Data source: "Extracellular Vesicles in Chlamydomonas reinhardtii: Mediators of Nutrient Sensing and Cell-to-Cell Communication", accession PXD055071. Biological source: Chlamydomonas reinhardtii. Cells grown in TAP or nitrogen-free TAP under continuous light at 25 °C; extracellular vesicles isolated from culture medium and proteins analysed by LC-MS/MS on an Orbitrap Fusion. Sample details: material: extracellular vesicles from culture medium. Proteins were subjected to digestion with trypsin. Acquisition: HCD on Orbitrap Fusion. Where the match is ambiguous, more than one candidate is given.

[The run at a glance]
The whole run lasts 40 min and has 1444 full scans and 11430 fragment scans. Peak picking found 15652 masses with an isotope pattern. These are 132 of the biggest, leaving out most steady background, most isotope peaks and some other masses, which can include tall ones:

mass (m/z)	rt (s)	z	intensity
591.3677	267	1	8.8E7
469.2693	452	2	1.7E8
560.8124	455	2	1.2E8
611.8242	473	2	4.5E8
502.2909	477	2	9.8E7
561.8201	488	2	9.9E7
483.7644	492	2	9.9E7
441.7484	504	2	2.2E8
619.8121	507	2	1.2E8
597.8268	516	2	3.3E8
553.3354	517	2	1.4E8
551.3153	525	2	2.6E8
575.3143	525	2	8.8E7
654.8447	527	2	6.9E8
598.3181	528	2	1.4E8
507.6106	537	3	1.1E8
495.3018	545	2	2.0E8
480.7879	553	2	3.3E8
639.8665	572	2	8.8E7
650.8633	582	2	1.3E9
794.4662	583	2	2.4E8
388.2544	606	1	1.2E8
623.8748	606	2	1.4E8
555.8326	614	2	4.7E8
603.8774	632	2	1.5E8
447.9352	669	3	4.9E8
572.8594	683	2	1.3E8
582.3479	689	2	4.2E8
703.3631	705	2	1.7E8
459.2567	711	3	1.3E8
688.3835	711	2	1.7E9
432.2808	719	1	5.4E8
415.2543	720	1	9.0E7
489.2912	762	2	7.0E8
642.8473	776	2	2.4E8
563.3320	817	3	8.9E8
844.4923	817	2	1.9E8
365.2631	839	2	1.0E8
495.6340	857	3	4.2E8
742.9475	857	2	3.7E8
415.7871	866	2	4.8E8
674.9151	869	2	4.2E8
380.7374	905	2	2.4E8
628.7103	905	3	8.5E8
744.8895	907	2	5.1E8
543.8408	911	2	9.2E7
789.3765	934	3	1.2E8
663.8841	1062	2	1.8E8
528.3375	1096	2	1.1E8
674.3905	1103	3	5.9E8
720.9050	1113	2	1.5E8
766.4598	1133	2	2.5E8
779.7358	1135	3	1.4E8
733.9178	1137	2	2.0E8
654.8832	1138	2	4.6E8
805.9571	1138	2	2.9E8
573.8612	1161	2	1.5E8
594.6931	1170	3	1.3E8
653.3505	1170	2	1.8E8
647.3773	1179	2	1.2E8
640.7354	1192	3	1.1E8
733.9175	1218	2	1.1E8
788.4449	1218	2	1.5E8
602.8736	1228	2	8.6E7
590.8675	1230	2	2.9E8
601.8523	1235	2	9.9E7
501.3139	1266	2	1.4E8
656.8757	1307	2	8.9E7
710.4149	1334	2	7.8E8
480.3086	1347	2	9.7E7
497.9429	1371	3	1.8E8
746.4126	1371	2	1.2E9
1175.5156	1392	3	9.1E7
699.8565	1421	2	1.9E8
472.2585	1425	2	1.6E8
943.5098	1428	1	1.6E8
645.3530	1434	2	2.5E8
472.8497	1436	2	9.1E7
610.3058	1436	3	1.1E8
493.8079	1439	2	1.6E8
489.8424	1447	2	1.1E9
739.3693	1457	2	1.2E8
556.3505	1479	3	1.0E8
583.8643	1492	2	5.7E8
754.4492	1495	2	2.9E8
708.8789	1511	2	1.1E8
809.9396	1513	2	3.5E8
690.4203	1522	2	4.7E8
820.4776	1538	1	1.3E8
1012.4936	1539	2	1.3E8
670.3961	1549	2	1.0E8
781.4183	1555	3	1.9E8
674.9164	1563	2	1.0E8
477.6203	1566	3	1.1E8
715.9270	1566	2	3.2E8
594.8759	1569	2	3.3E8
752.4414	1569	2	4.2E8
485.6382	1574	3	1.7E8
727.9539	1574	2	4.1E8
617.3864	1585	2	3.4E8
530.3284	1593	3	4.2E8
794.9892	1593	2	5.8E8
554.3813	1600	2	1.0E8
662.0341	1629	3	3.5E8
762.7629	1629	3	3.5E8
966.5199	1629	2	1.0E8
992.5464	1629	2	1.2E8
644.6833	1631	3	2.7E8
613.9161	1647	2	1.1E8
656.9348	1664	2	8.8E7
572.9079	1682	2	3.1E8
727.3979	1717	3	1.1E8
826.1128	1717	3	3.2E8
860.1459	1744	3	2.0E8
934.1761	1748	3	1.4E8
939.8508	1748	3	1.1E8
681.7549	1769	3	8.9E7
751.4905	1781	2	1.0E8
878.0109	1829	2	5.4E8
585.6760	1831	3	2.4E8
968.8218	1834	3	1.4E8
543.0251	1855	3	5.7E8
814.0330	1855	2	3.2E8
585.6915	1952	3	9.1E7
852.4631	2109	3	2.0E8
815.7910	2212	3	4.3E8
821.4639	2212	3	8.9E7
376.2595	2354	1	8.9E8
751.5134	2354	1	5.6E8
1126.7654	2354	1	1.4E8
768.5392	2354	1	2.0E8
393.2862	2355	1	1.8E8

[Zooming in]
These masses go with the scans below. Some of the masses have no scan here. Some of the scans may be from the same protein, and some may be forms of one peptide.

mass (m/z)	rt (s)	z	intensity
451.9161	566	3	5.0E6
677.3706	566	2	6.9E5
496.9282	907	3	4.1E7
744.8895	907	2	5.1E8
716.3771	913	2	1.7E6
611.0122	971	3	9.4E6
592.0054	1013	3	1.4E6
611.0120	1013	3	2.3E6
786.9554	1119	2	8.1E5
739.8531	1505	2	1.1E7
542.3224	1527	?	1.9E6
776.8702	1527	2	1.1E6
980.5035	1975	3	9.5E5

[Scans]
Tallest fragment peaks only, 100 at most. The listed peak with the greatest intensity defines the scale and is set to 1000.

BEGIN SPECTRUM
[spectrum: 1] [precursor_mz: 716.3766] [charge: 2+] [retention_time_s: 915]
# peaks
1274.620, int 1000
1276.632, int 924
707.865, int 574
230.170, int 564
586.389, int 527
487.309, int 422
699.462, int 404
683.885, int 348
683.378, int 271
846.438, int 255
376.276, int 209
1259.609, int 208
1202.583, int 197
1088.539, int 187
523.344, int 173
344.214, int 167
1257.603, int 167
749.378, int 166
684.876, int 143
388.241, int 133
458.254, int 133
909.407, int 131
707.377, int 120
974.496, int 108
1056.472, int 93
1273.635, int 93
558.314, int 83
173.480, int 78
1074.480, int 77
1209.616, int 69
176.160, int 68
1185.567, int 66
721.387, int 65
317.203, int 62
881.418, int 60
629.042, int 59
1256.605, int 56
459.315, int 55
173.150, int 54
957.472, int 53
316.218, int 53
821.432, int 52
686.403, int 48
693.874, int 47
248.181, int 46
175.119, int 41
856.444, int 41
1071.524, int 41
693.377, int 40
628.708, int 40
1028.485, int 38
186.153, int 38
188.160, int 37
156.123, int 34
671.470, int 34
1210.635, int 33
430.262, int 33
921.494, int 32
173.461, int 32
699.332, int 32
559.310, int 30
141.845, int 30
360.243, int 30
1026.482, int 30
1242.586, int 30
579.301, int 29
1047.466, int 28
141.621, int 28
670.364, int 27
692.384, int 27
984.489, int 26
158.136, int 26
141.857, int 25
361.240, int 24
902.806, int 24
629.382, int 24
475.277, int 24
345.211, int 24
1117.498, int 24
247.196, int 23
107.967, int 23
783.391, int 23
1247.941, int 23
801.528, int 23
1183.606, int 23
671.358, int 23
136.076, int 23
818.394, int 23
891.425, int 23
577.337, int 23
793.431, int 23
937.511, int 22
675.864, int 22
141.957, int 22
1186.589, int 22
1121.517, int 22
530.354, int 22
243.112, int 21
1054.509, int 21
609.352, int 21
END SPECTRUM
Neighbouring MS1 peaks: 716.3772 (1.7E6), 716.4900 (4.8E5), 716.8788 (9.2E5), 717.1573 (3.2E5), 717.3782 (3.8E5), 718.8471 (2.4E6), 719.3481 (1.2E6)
Shortlist:
1) (tmt)-NNQYC(cam)FK(tmt) (confidence 99%)
Interpreted peaks: {"376.28": "y1 +K(tmt)", "523.34": "y2 +F", "683.38": "y3 +C(cam)", "846.44": "y4 +Y", "974.50": "y5 +Q", "1088.54": "y6 +N", "344.21": "b1 +(tmt)-N", "458.25": "b2 +N", "749.38": "b4 +QY", "909.41": "b5 +C(cam)", "1056.47": "b6 +F", "957.47": "y5-NH3", "316.22": "a1", "430.26": "a2", "558.31": "a3", "721.39": "a4", "881.42": "a5", "1028.49": "a6", "707.38": "p-H2O(2+)", "707.87": "p-NH3(2+)", "136.08": "immonium Y", "230.17": "whole tag"}

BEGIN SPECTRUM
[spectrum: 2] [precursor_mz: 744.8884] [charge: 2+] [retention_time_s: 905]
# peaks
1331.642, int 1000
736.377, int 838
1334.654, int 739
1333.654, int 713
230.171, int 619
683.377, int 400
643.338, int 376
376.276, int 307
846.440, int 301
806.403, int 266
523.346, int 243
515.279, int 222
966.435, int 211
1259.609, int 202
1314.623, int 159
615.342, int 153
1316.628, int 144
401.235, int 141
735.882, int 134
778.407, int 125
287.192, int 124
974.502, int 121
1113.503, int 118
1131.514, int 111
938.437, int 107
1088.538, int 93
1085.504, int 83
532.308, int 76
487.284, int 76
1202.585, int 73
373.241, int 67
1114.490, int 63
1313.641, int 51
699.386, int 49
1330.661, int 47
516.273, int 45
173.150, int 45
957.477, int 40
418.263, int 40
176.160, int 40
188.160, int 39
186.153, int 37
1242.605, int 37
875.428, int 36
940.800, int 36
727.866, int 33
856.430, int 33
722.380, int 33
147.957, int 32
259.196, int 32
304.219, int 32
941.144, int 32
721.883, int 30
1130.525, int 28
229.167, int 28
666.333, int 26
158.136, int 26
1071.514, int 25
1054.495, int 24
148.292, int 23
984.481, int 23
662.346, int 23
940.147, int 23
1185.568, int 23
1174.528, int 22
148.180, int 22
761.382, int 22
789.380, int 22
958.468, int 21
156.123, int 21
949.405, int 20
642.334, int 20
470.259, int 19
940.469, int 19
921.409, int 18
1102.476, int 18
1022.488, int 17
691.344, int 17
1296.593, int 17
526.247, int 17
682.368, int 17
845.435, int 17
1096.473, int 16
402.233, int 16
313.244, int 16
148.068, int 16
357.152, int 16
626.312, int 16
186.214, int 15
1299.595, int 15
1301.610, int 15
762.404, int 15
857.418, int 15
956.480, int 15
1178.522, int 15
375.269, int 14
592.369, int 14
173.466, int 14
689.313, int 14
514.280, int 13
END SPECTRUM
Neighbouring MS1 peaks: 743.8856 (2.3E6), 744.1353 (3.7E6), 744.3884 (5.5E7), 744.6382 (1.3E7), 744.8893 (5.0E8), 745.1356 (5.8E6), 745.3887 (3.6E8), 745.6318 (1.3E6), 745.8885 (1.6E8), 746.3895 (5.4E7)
Against scan 1, the neutral mass is about 57.02 Da heavier. The peaks in common include scan 1's y1, y2, y3, y4, y5 and y6. Shifted by that mass: that scan's b1 to 401.24 (b2 here), b2 to 515.28 (b3 here), b4 to 806.40 (b5 here), b5 to 966.44 (b6 here), b6 to 1113.50 (b7 here).
Shortlist:
1) (tmt)-GNNQYC(cam)FK(tmt) (confidence 99%)
Interpreted peaks: {"376.28": "y1 +K(tmt)", "523.35": "y2 +F", "683.38": "y3 +C(cam)", "846.44": "y4 +Y", "974.50": "y5 +Q", "1088.54": "y6 +N", "1202.59": "y7 +N", "287.19": "b1 +(tmt)-G", "401.24": "b2 +N", "515.28": "b3 +N", "643.34": "b4 +Q", "806.40": "b5 +Y", "966.44": "b6 +C(cam)", "1113.50": "b7 +F", "957.48": "y5-NH3", "1071.51": "y6-NH3", "1185.57": "y7-NH3", "626.31": "b4-NH3", "789.38": "b5-NH3", "949.41": "b6-NH3", "1096.47": "b7-NH3", "259.20": "a1", "373.24": "a2", "487.28": "a3", "615.34": "a4", "778.41": "a5", "938.44": "a6", "1085.50": "a7", "735.88": "p-H2O(2+)", "736.38": "p-NH3(2+)", "357.15": "internal NNQ", "230.17": "whole tag"}

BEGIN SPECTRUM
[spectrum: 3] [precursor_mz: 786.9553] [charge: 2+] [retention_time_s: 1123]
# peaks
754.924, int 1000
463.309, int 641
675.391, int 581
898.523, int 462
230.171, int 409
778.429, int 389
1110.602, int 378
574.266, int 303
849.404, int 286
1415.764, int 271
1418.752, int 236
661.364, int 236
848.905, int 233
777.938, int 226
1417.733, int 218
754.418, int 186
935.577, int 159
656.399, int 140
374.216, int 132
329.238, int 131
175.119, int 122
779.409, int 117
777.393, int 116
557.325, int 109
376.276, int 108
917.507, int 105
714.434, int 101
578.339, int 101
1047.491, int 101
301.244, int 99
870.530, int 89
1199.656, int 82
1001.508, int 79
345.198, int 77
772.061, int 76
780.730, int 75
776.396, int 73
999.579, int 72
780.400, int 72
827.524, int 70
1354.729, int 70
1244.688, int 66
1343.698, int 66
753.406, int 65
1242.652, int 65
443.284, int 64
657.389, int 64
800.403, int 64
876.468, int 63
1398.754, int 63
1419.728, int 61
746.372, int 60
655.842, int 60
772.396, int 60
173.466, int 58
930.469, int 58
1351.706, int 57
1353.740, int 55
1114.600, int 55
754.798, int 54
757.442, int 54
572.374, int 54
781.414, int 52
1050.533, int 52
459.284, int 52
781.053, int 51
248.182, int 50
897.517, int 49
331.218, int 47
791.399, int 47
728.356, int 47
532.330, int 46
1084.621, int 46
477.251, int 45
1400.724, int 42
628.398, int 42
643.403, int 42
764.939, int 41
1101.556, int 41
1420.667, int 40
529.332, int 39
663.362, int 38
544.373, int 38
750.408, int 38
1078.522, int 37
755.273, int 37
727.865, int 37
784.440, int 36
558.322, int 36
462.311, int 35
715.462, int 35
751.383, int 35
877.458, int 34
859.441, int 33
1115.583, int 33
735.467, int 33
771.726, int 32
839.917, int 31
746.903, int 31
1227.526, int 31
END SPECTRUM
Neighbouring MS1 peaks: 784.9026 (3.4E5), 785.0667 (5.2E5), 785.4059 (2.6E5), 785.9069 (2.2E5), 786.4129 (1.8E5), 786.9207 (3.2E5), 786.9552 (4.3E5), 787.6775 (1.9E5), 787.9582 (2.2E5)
Shortlist:
1) (tmt)-VNNVEIPN(deam)SK(tmt) (confidence 99%)
Interpreted peaks: {"376.28": "y1 +K(tmt)", "463.31": "y2 +S", "578.34": "y3 +N(deam)", "675.39": "y4 +P", "917.51": "y6 +EI", "1244.69": "y9 +NNV", "329.24": "b1 +(tmt)-V", "443.28": "b2 +N", "557.33": "b3 +N", "656.40": "b4 +V", "898.52": "b6 +EI", "1110.60": "b8 +PN(deam)", "657.39": "y4-H2O", "301.24": "a1", "529.33": "a3", "628.40": "a4", "870.53": "a6", "230.17": "whole tag"}

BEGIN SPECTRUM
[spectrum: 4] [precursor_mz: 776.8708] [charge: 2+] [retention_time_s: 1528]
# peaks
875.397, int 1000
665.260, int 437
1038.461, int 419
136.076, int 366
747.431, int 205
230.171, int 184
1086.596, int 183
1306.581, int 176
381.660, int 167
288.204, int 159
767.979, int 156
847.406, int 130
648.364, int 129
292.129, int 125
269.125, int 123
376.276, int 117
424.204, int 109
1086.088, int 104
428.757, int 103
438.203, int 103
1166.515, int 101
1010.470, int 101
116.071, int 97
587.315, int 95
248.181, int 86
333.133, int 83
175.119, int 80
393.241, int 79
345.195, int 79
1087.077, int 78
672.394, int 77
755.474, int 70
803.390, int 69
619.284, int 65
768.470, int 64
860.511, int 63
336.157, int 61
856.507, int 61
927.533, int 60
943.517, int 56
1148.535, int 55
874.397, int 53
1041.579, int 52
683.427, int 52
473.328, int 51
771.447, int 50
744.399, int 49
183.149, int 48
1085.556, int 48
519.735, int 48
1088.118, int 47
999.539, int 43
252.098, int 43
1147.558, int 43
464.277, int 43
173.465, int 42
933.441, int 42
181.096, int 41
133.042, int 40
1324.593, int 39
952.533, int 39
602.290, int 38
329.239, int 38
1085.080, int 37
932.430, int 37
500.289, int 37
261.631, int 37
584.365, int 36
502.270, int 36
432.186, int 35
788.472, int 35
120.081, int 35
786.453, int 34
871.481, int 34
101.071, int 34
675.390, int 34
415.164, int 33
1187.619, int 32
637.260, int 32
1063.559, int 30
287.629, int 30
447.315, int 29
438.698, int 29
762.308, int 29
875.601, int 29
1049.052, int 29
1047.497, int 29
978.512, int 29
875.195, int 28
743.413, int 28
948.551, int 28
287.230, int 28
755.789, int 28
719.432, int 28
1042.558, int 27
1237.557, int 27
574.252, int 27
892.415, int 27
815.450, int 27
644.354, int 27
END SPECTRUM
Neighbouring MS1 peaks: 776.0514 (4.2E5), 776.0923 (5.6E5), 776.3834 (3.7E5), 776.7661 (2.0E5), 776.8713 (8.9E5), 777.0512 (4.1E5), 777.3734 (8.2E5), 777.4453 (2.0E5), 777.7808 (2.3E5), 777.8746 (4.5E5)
Shortlist:
1) (tmt)-N(deam)C(cam)C(cam)PLYQASLP (confidence 99%)
Interpreted peaks: {"116.07": "y1 +P", "345.20": "b1 +(tmt)-N(deam)", "665.26": "b3 +C(cam)C(cam)", "762.31": "b4 +P", "875.40": "b5 +L", "1038.46": "b6 +Y", "1166.52": "b7 +Q", "1237.56": "b8 +A", "1324.59": "b9 +S", "1306.58": "b9-H2O", "637.26": "a3", "847.41": "a5", "1010.47": "a6", "502.27": "internal PLYQ", "101.07": "immonium Q", "133.04": "immonium C(cam)", "136.08": "immonium Y", "230.17": "whole tag"}

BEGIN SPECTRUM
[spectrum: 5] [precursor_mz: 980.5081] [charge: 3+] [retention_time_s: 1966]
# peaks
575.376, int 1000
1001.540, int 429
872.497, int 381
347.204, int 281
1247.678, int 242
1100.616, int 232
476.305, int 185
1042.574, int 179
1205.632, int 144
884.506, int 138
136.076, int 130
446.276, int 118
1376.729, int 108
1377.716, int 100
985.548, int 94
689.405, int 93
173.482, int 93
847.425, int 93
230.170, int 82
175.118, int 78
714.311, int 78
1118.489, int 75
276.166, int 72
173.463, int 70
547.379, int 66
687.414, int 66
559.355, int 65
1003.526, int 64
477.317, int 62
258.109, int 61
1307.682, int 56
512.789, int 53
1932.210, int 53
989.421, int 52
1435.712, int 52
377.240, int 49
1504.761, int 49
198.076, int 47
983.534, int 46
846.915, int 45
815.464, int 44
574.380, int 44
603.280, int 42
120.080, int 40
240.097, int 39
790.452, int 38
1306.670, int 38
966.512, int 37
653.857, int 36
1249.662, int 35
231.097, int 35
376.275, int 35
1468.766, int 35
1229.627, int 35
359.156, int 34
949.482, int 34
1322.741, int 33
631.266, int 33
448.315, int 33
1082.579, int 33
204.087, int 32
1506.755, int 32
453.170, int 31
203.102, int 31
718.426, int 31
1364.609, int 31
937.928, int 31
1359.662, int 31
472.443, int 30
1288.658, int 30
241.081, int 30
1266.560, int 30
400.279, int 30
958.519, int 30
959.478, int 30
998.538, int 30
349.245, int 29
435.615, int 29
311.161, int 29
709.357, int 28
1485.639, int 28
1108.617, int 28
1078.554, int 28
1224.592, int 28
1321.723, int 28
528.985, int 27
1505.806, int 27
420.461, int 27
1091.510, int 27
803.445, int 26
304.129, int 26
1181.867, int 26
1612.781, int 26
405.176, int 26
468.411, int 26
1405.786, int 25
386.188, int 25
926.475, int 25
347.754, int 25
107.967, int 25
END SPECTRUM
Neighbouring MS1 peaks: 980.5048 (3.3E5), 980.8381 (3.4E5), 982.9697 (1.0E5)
Shortlist:
1) (tmt)-FVVPPDTGYTEQEFVEGQQLVATR (confidence 99%)
Interpreted peaks: {"175.12": "y1 +R", "276.17": "y2 +T", "347.20": "y3 +A", "446.28": "y4 +V", "559.36": "y5 +L", "687.41": "y6 +Q", "815.46": "y7 +Q", "872.50": "y8 +G", "1001.54": "y9 +E", "1100.62": "y10 +V", "1247.68": "y11 +F", "1376.73": "y12 +E", "1504.76": "y13 +Q", "949.48": "y16(2+) +YTE", "377.24": "b1 +(tmt)-F", "476.31": "b2 +V", "575.38": "b3 +V", "884.51": "b6 +PPD", "985.55": "b7 +T", "1042.57": "b8 +G", "1205.63": "b9 +Y", "1306.67": "b10 +T", "1435.71": "b11 +E", "983.53": "y9-H2O", "1082.58": "y10-H2O", "1288.66": "b10-H2O", "349.25": "a1", "448.32": "a2", "547.38": "a3", "203.10": "internal TE-CO", "231.10": "internal TE", "240.10": "internal EQ-H2O", "258.11": "internal EQ", "359.16": "internal TEQ", "405.18": "internal QEF", "120.08": "immonium F", "136.08": "immonium Y", "230.17": "whole tag", "1307.68": "b10 iso1"}

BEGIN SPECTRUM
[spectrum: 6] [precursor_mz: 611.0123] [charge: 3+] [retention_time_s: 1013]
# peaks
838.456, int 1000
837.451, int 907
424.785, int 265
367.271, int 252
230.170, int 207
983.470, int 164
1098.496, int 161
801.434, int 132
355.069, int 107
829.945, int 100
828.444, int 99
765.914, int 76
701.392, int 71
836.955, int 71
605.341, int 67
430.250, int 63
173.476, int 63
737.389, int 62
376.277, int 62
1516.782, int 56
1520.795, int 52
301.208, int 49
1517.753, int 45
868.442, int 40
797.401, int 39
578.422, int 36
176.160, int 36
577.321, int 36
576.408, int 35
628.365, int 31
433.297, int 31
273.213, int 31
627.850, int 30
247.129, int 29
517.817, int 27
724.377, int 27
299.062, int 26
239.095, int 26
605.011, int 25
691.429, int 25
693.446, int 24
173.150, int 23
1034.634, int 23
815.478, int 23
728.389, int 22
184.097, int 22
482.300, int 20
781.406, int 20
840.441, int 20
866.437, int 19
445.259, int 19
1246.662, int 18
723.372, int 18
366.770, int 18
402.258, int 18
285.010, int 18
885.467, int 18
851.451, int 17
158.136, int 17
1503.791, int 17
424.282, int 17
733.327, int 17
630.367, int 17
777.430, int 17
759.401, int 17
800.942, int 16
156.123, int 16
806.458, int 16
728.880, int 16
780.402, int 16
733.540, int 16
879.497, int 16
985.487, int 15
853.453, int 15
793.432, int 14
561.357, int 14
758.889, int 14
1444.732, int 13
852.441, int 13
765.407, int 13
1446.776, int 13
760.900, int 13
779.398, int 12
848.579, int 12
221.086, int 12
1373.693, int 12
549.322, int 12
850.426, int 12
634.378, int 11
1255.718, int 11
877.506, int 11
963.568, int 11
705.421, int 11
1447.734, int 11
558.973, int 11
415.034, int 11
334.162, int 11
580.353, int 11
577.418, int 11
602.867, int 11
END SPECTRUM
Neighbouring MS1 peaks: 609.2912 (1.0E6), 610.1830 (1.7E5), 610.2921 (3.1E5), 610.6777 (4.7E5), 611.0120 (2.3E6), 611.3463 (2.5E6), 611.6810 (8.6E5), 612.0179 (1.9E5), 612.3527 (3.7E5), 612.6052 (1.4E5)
Shortlist: not identified

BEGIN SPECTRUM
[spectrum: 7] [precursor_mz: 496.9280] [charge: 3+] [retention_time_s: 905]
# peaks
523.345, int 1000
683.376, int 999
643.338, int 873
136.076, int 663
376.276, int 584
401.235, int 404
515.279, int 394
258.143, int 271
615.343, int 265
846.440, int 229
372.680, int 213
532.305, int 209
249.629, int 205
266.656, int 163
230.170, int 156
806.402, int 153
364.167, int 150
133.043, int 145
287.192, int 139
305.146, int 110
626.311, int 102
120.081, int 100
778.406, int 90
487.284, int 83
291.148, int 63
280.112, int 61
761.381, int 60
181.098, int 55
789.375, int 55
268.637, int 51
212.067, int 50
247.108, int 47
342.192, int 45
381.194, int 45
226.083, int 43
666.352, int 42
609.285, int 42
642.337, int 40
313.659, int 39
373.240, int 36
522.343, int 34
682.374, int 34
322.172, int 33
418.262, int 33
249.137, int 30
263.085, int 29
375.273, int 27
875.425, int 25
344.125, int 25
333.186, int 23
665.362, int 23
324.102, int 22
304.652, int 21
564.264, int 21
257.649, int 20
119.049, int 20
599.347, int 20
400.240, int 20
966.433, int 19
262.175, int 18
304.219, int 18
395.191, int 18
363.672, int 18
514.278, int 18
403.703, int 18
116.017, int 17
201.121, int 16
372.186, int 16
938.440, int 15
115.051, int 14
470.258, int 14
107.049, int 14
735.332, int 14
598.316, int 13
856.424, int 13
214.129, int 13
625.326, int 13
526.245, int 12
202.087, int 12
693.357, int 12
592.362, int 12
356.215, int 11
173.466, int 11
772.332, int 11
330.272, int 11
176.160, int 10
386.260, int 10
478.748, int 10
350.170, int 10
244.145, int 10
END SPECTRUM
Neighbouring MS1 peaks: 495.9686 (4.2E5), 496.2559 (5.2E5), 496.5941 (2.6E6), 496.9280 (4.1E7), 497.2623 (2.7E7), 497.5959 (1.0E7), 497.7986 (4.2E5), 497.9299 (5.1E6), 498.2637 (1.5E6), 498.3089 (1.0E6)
Same neutral mass as scan 2, at another charge and at about the same time. Shared peaks include scan 2's b3, b4, b5, b6, y1, y2, y3 and y4.
Shortlist:
1) (tmt)-GNNQYC(cam)FK(tmt) (confidence 99%)
Interpreted peaks: {"376.28": "y1 +K(tmt)", "523.35": "y2 +F", "262.18": "y2(2+)", "683.38": "y3 +C(cam)", "342.19": "y3(2+)", "846.44": "y4 +Y", "287.19": "b1 +(tmt)-G", "401.24": "b2 +N", "515.28": "b3 +N", "643.34": "b4 +Q", "806.40": "b5 +Y", "966.43": "b6 +C(cam)", "665.36": "y3-H2O", "666.35": "y3-NH3", "625.33": "b4-H2O", "626.31": "b4-NH3", "789.38": "b5-NH3", "373.24": "a2", "487.28": "a3", "615.34": "a4", "778.41": "a5", "938.44": "a6", "324.10": "internal YC(cam)", "120.08": "immonium F", "133.04": "immonium C(cam)", "136.08": "immonium Y", "230.17": "whole tag"}

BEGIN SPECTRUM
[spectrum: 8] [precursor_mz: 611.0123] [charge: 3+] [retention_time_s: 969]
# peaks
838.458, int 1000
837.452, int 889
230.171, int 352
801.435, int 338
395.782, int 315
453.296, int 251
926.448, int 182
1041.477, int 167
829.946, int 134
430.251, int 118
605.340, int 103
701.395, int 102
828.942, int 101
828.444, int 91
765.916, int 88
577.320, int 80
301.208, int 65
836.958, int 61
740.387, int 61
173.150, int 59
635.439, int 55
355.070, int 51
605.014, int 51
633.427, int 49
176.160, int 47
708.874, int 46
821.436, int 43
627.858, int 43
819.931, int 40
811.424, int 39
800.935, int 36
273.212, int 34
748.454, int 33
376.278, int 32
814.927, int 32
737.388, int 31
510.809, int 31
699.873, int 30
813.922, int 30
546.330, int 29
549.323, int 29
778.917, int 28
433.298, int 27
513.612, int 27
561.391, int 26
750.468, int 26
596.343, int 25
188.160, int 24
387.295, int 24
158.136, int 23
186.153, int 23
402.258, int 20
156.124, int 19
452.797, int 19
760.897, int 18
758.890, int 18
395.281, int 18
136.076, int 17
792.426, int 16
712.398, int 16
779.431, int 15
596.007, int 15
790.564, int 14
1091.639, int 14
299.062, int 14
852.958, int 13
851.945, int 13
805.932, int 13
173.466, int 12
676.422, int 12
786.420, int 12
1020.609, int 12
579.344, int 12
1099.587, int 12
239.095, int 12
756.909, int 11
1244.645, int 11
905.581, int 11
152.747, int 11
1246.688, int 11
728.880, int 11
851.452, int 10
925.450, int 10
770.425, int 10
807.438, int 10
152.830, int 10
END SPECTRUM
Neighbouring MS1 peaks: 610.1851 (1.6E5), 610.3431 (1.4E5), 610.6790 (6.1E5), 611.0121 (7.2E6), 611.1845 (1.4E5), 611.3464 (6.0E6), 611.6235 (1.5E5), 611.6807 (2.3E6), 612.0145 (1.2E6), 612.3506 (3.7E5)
Shortlist:
1) (tmt)-AEFYADD(cam)K(tmt)K(tmt) (confidence 90%)
Interpreted peaks: {"376.28": "y1 +K(tmt)", "905.58": "y3 +D(cam)K(tmt)", "453.30": "y3(2+)", "1020.61": "y4 +D", "510.81": "y4(2+)", "1091.64": "y5 +A", "546.33": "y5(2+)", "627.86": "y6(2+) +Y", "701.40": "y7(2+) +F", "765.92": "y8(2+) +E", "301.21": "b1 +(tmt)-A", "430.25": "b2 +E", "577.32": "b3 +F", "740.39": "b4 +Y", "811.42": "b5 +A", "926.45": "b6 +D", "756.91": "y8-H2O(2+)", "273.21": "a1", "402.26": "a2", "549.32": "a3", "605.01": "p-H2O(3+)", "605.34": "p-NH3(3+)", "136.08": "immonium Y", "230.17": "whole tag"}

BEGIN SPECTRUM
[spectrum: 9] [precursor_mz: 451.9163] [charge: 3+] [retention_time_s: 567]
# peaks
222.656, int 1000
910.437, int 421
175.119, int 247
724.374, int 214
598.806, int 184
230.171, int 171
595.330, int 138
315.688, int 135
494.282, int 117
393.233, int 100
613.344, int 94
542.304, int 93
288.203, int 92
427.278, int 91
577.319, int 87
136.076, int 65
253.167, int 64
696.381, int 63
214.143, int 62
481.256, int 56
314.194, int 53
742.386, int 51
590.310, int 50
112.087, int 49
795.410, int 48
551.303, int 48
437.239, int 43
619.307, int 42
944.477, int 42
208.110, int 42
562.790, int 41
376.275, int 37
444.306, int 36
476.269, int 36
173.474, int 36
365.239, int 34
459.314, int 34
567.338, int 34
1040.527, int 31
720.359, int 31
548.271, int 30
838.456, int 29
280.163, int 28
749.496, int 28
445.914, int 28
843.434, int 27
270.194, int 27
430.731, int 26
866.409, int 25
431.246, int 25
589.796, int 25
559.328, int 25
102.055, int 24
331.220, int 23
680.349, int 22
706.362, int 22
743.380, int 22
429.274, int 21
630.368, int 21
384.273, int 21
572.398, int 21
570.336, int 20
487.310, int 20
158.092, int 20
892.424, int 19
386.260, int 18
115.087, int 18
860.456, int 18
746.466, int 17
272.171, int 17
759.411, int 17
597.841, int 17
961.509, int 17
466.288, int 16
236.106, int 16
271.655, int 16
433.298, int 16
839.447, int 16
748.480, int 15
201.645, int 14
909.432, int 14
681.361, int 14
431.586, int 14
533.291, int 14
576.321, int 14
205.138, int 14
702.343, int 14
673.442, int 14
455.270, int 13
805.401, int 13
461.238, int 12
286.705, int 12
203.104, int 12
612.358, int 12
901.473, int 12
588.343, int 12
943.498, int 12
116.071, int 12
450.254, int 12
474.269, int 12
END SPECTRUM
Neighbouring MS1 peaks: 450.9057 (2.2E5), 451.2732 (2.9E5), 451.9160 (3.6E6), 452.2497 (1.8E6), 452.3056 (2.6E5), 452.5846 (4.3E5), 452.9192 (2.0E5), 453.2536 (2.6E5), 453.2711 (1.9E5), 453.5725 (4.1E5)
Shortlist:
1) (tmt)-YTTEADLRR (confidence 99%)
Interpreted peaks: {"175.12": "y1 +R", "331.22": "y2 +R", "444.31": "y3 +L", "222.66": "y3(2+)", "559.33": "y4 +D", "630.37": "y5 +A", "315.69": "y5(2+)", "759.41": "y6 +E", "860.46": "y7 +T", "430.73": "y7(2+)", "961.51": "y8 +T", "481.26": "y8(2+)", "393.23": "b1 +(tmt)-Y", "494.28": "b2 +T", "595.33": "b3 +T", "724.37": "b4 +E", "795.41": "b5 +A", "910.44": "b6 +D", "590.31": "b8(2+) +LR", "158.09": "y1-NH3", "314.19": "y2-NH3", "427.28": "y3-NH3", "214.14": "y3-NH3(2+)", "542.30": "y4-NH3", "271.66": "y4-NH3(2+)", "612.36": "y5-H2O", "613.34": "y5-NH3", "742.39": "y6-NH3", "843.43": "y7-NH3", "943.50": "y8-H2O", "944.48": "y8-NH3", "476.27": "b2-H2O", "577.32": "b3-H2O", "706.36": "b4-H2O", "892.42": "b6-H2O", "365.24": "a1", "466.29": "a2", "567.34": "a3", "696.38": "a4", "445.91": "p-H2O(3+)", "203.10": "internal TT", "270.19": "internal LR", "102.06": "immonium E", "112.09": "immonium R-NH3", "136.08": "immonium Y", "230.17": "whole tag"}

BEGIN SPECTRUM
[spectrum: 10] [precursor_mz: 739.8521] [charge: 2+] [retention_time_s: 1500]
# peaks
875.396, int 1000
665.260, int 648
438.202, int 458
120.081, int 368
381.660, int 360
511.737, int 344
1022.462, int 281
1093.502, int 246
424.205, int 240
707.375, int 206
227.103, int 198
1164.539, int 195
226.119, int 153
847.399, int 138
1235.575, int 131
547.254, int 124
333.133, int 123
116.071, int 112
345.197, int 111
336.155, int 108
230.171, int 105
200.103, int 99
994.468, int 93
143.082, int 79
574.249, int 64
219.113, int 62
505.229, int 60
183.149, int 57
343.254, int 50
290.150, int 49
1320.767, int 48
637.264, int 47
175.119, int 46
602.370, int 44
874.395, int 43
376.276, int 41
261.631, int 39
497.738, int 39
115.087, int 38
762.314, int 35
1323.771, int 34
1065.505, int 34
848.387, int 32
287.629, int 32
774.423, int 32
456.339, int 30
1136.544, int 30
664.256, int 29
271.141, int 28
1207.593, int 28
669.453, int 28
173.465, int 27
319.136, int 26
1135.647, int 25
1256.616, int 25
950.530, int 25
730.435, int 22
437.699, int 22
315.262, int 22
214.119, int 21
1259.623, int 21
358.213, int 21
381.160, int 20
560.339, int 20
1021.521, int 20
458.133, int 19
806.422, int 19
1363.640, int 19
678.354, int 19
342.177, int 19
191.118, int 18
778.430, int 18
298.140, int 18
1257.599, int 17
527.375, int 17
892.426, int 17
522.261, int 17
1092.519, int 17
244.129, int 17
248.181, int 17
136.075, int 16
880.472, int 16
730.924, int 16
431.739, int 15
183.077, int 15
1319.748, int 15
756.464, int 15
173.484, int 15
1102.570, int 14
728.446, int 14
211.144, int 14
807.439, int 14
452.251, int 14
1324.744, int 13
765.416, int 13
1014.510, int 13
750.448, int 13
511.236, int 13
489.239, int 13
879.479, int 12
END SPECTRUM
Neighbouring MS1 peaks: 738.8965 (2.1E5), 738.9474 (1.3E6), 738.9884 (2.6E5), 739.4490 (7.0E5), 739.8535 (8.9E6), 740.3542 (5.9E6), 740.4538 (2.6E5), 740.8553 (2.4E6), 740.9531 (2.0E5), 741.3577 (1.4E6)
Shortlist:
1) (tmt)-N(deam)C(cam)C(cam)PLFAAAQP (confidence 99%)
Interpreted peaks: {"116.07": "y1 +P", "244.13": "y2 +Q", "345.20": "b1 +(tmt)-N(deam)", "505.23": "b2 +C(cam)", "665.26": "b3 +C(cam)", "762.31": "b4 +P", "875.40": "b5 +L", "1022.46": "b6 +F", "1093.50": "b7 +A", "1164.54": "b8 +A", "1235.58": "b9 +A", "1363.64": "b10 +Q", "226.12": "y2-H2O", "227.10": "y2-NH3", "298.14": "y3-NH3", "637.26": "a3", "847.40": "a5", "994.47": "a6", "1065.51": "a7", "1136.54": "a8", "115.09": "internal AA-CO", "143.08": "internal AA", "183.15": "internal PL-CO", "191.12": "internal FA-CO", "200.10": "internal AQ", "211.14": "internal PL", "214.12": "internal AAA", "219.11": "internal FA", "271.14": "internal AAQ", "290.15": "internal FAA", "342.18": "internal AAAQ", "358.21": "internal PLF", "120.08": "immonium F", "230.17": "whole tag"}

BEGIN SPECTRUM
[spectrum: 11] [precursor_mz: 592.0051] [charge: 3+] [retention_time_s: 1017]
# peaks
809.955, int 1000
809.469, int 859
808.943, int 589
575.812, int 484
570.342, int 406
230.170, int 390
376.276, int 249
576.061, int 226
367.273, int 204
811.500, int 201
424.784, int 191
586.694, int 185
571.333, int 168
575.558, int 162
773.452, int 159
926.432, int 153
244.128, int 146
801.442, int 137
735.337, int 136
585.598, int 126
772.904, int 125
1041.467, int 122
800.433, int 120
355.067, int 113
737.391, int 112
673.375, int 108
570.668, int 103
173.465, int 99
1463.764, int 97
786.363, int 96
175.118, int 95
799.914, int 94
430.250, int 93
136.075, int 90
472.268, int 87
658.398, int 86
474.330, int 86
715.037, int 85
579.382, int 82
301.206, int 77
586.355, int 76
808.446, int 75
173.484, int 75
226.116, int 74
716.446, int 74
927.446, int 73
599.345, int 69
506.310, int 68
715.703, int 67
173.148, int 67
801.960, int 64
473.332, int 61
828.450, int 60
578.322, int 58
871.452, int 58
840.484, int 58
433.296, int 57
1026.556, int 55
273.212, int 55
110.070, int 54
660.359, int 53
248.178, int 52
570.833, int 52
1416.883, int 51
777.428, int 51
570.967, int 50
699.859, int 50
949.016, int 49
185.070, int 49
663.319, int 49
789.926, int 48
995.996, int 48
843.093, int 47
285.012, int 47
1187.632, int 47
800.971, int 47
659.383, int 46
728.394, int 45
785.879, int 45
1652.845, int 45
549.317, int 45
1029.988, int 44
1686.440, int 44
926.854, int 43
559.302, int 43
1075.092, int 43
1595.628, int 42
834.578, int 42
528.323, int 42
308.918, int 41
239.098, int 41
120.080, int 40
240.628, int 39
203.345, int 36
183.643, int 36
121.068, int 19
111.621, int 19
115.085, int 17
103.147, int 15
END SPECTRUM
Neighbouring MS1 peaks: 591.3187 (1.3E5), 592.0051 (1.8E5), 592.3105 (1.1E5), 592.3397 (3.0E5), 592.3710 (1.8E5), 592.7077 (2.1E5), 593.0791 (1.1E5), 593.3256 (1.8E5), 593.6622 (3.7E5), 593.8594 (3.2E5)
Against scan 8, the neutral mass is about 57.02 Da lighter. Recurring here: scan 8's b1, b2, b6 and y1. Shifted by that mass, divided by the ion's charge: that scan's y3(2+) to 424.78, y6(2+) to 599.35, y8(2+) to 737.39.
Shortlist:
1) (tmt)-AEFYADDK(tmt)K(tmt) (confidence 90%)
Interpreted peaks: {"376.28": "y1 +K(tmt)", "367.27": "y2(2+) +K(tmt)", "424.78": "y3(2+) +D", "599.35": "y6(2+) +YAD", "737.39": "y8(2+) +EF", "301.21": "b1 +(tmt)-A", "430.25": "b2 +E", "926.43": "b6", "1041.47": "b7 +D", "699.86": "b8(2+) +K(tmt)", "728.39": "y8-H2O(2+)", "559.30": "b3-H2O", "273.21": "a1", "549.32": "a3", "120.08": "immonium F", "136.08": "immonium Y", "230.17": "whole tag"}

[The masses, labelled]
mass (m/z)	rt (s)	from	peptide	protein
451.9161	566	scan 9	(tmt)-YTTEADLRR	Uncharacterized protein (A8JDP6)
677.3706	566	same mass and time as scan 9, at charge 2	(tmt)-YTTEADLRR	Uncharacterized protein (A8JDP6)
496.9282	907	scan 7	(tmt)-GNNQYC(cam)FK(tmt)	Pherophorin-C2 protein (Q3HTK5)
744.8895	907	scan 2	(tmt)-GNNQYC(cam)FK(tmt)	Pherophorin-C2 protein (Q3HTK5)
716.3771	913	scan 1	(tmt)-NNQYC(cam)FK(tmt)	Pherophorin-C2 protein (Q3HTK5)
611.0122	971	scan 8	(tmt)-AEFYADD(cam)K(tmt)K(tmt)	Pherophorin-C2 protein (Q3HTK5)
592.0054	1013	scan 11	(tmt)-AEFYADDK(tmt)K(tmt)	Pherophorin-C2 protein (Q3HTK5)
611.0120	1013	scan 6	unknown	-
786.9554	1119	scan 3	(tmt)-VNNVEIPN(deam)SK(tmt)	Uncharacterized protein (A8JDP6)
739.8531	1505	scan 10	(tmt)-N(deam)C(cam)C(cam)PLFAAAQP	Pherophorin-C2 protein (Q3HTK5)
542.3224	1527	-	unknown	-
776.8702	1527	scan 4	(tmt)-N(deam)C(cam)C(cam)PLYQASLP	a variant or close relative of Pherophorin-C2 protein (Q3HTK5)
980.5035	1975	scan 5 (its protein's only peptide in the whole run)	(tmt)-FVVPPDTGYTEQEFVEGQQLVATR	Uncharacterized protein (A0A2K3DUR6) (rests on one peptide)

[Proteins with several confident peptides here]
- Scans 1, 2, 4, 7, 8, 10 and 11: 5 peptides of Pherophorin-C2 protein (Q3HTK5) or of its close relatives.
- Scans 3 and 9: 2 peptides of Uncharacterized protein (CHLRE_12g493950v5, A8JDP6). These scans cover residues 45-54 and 103-111 of its 164 residues.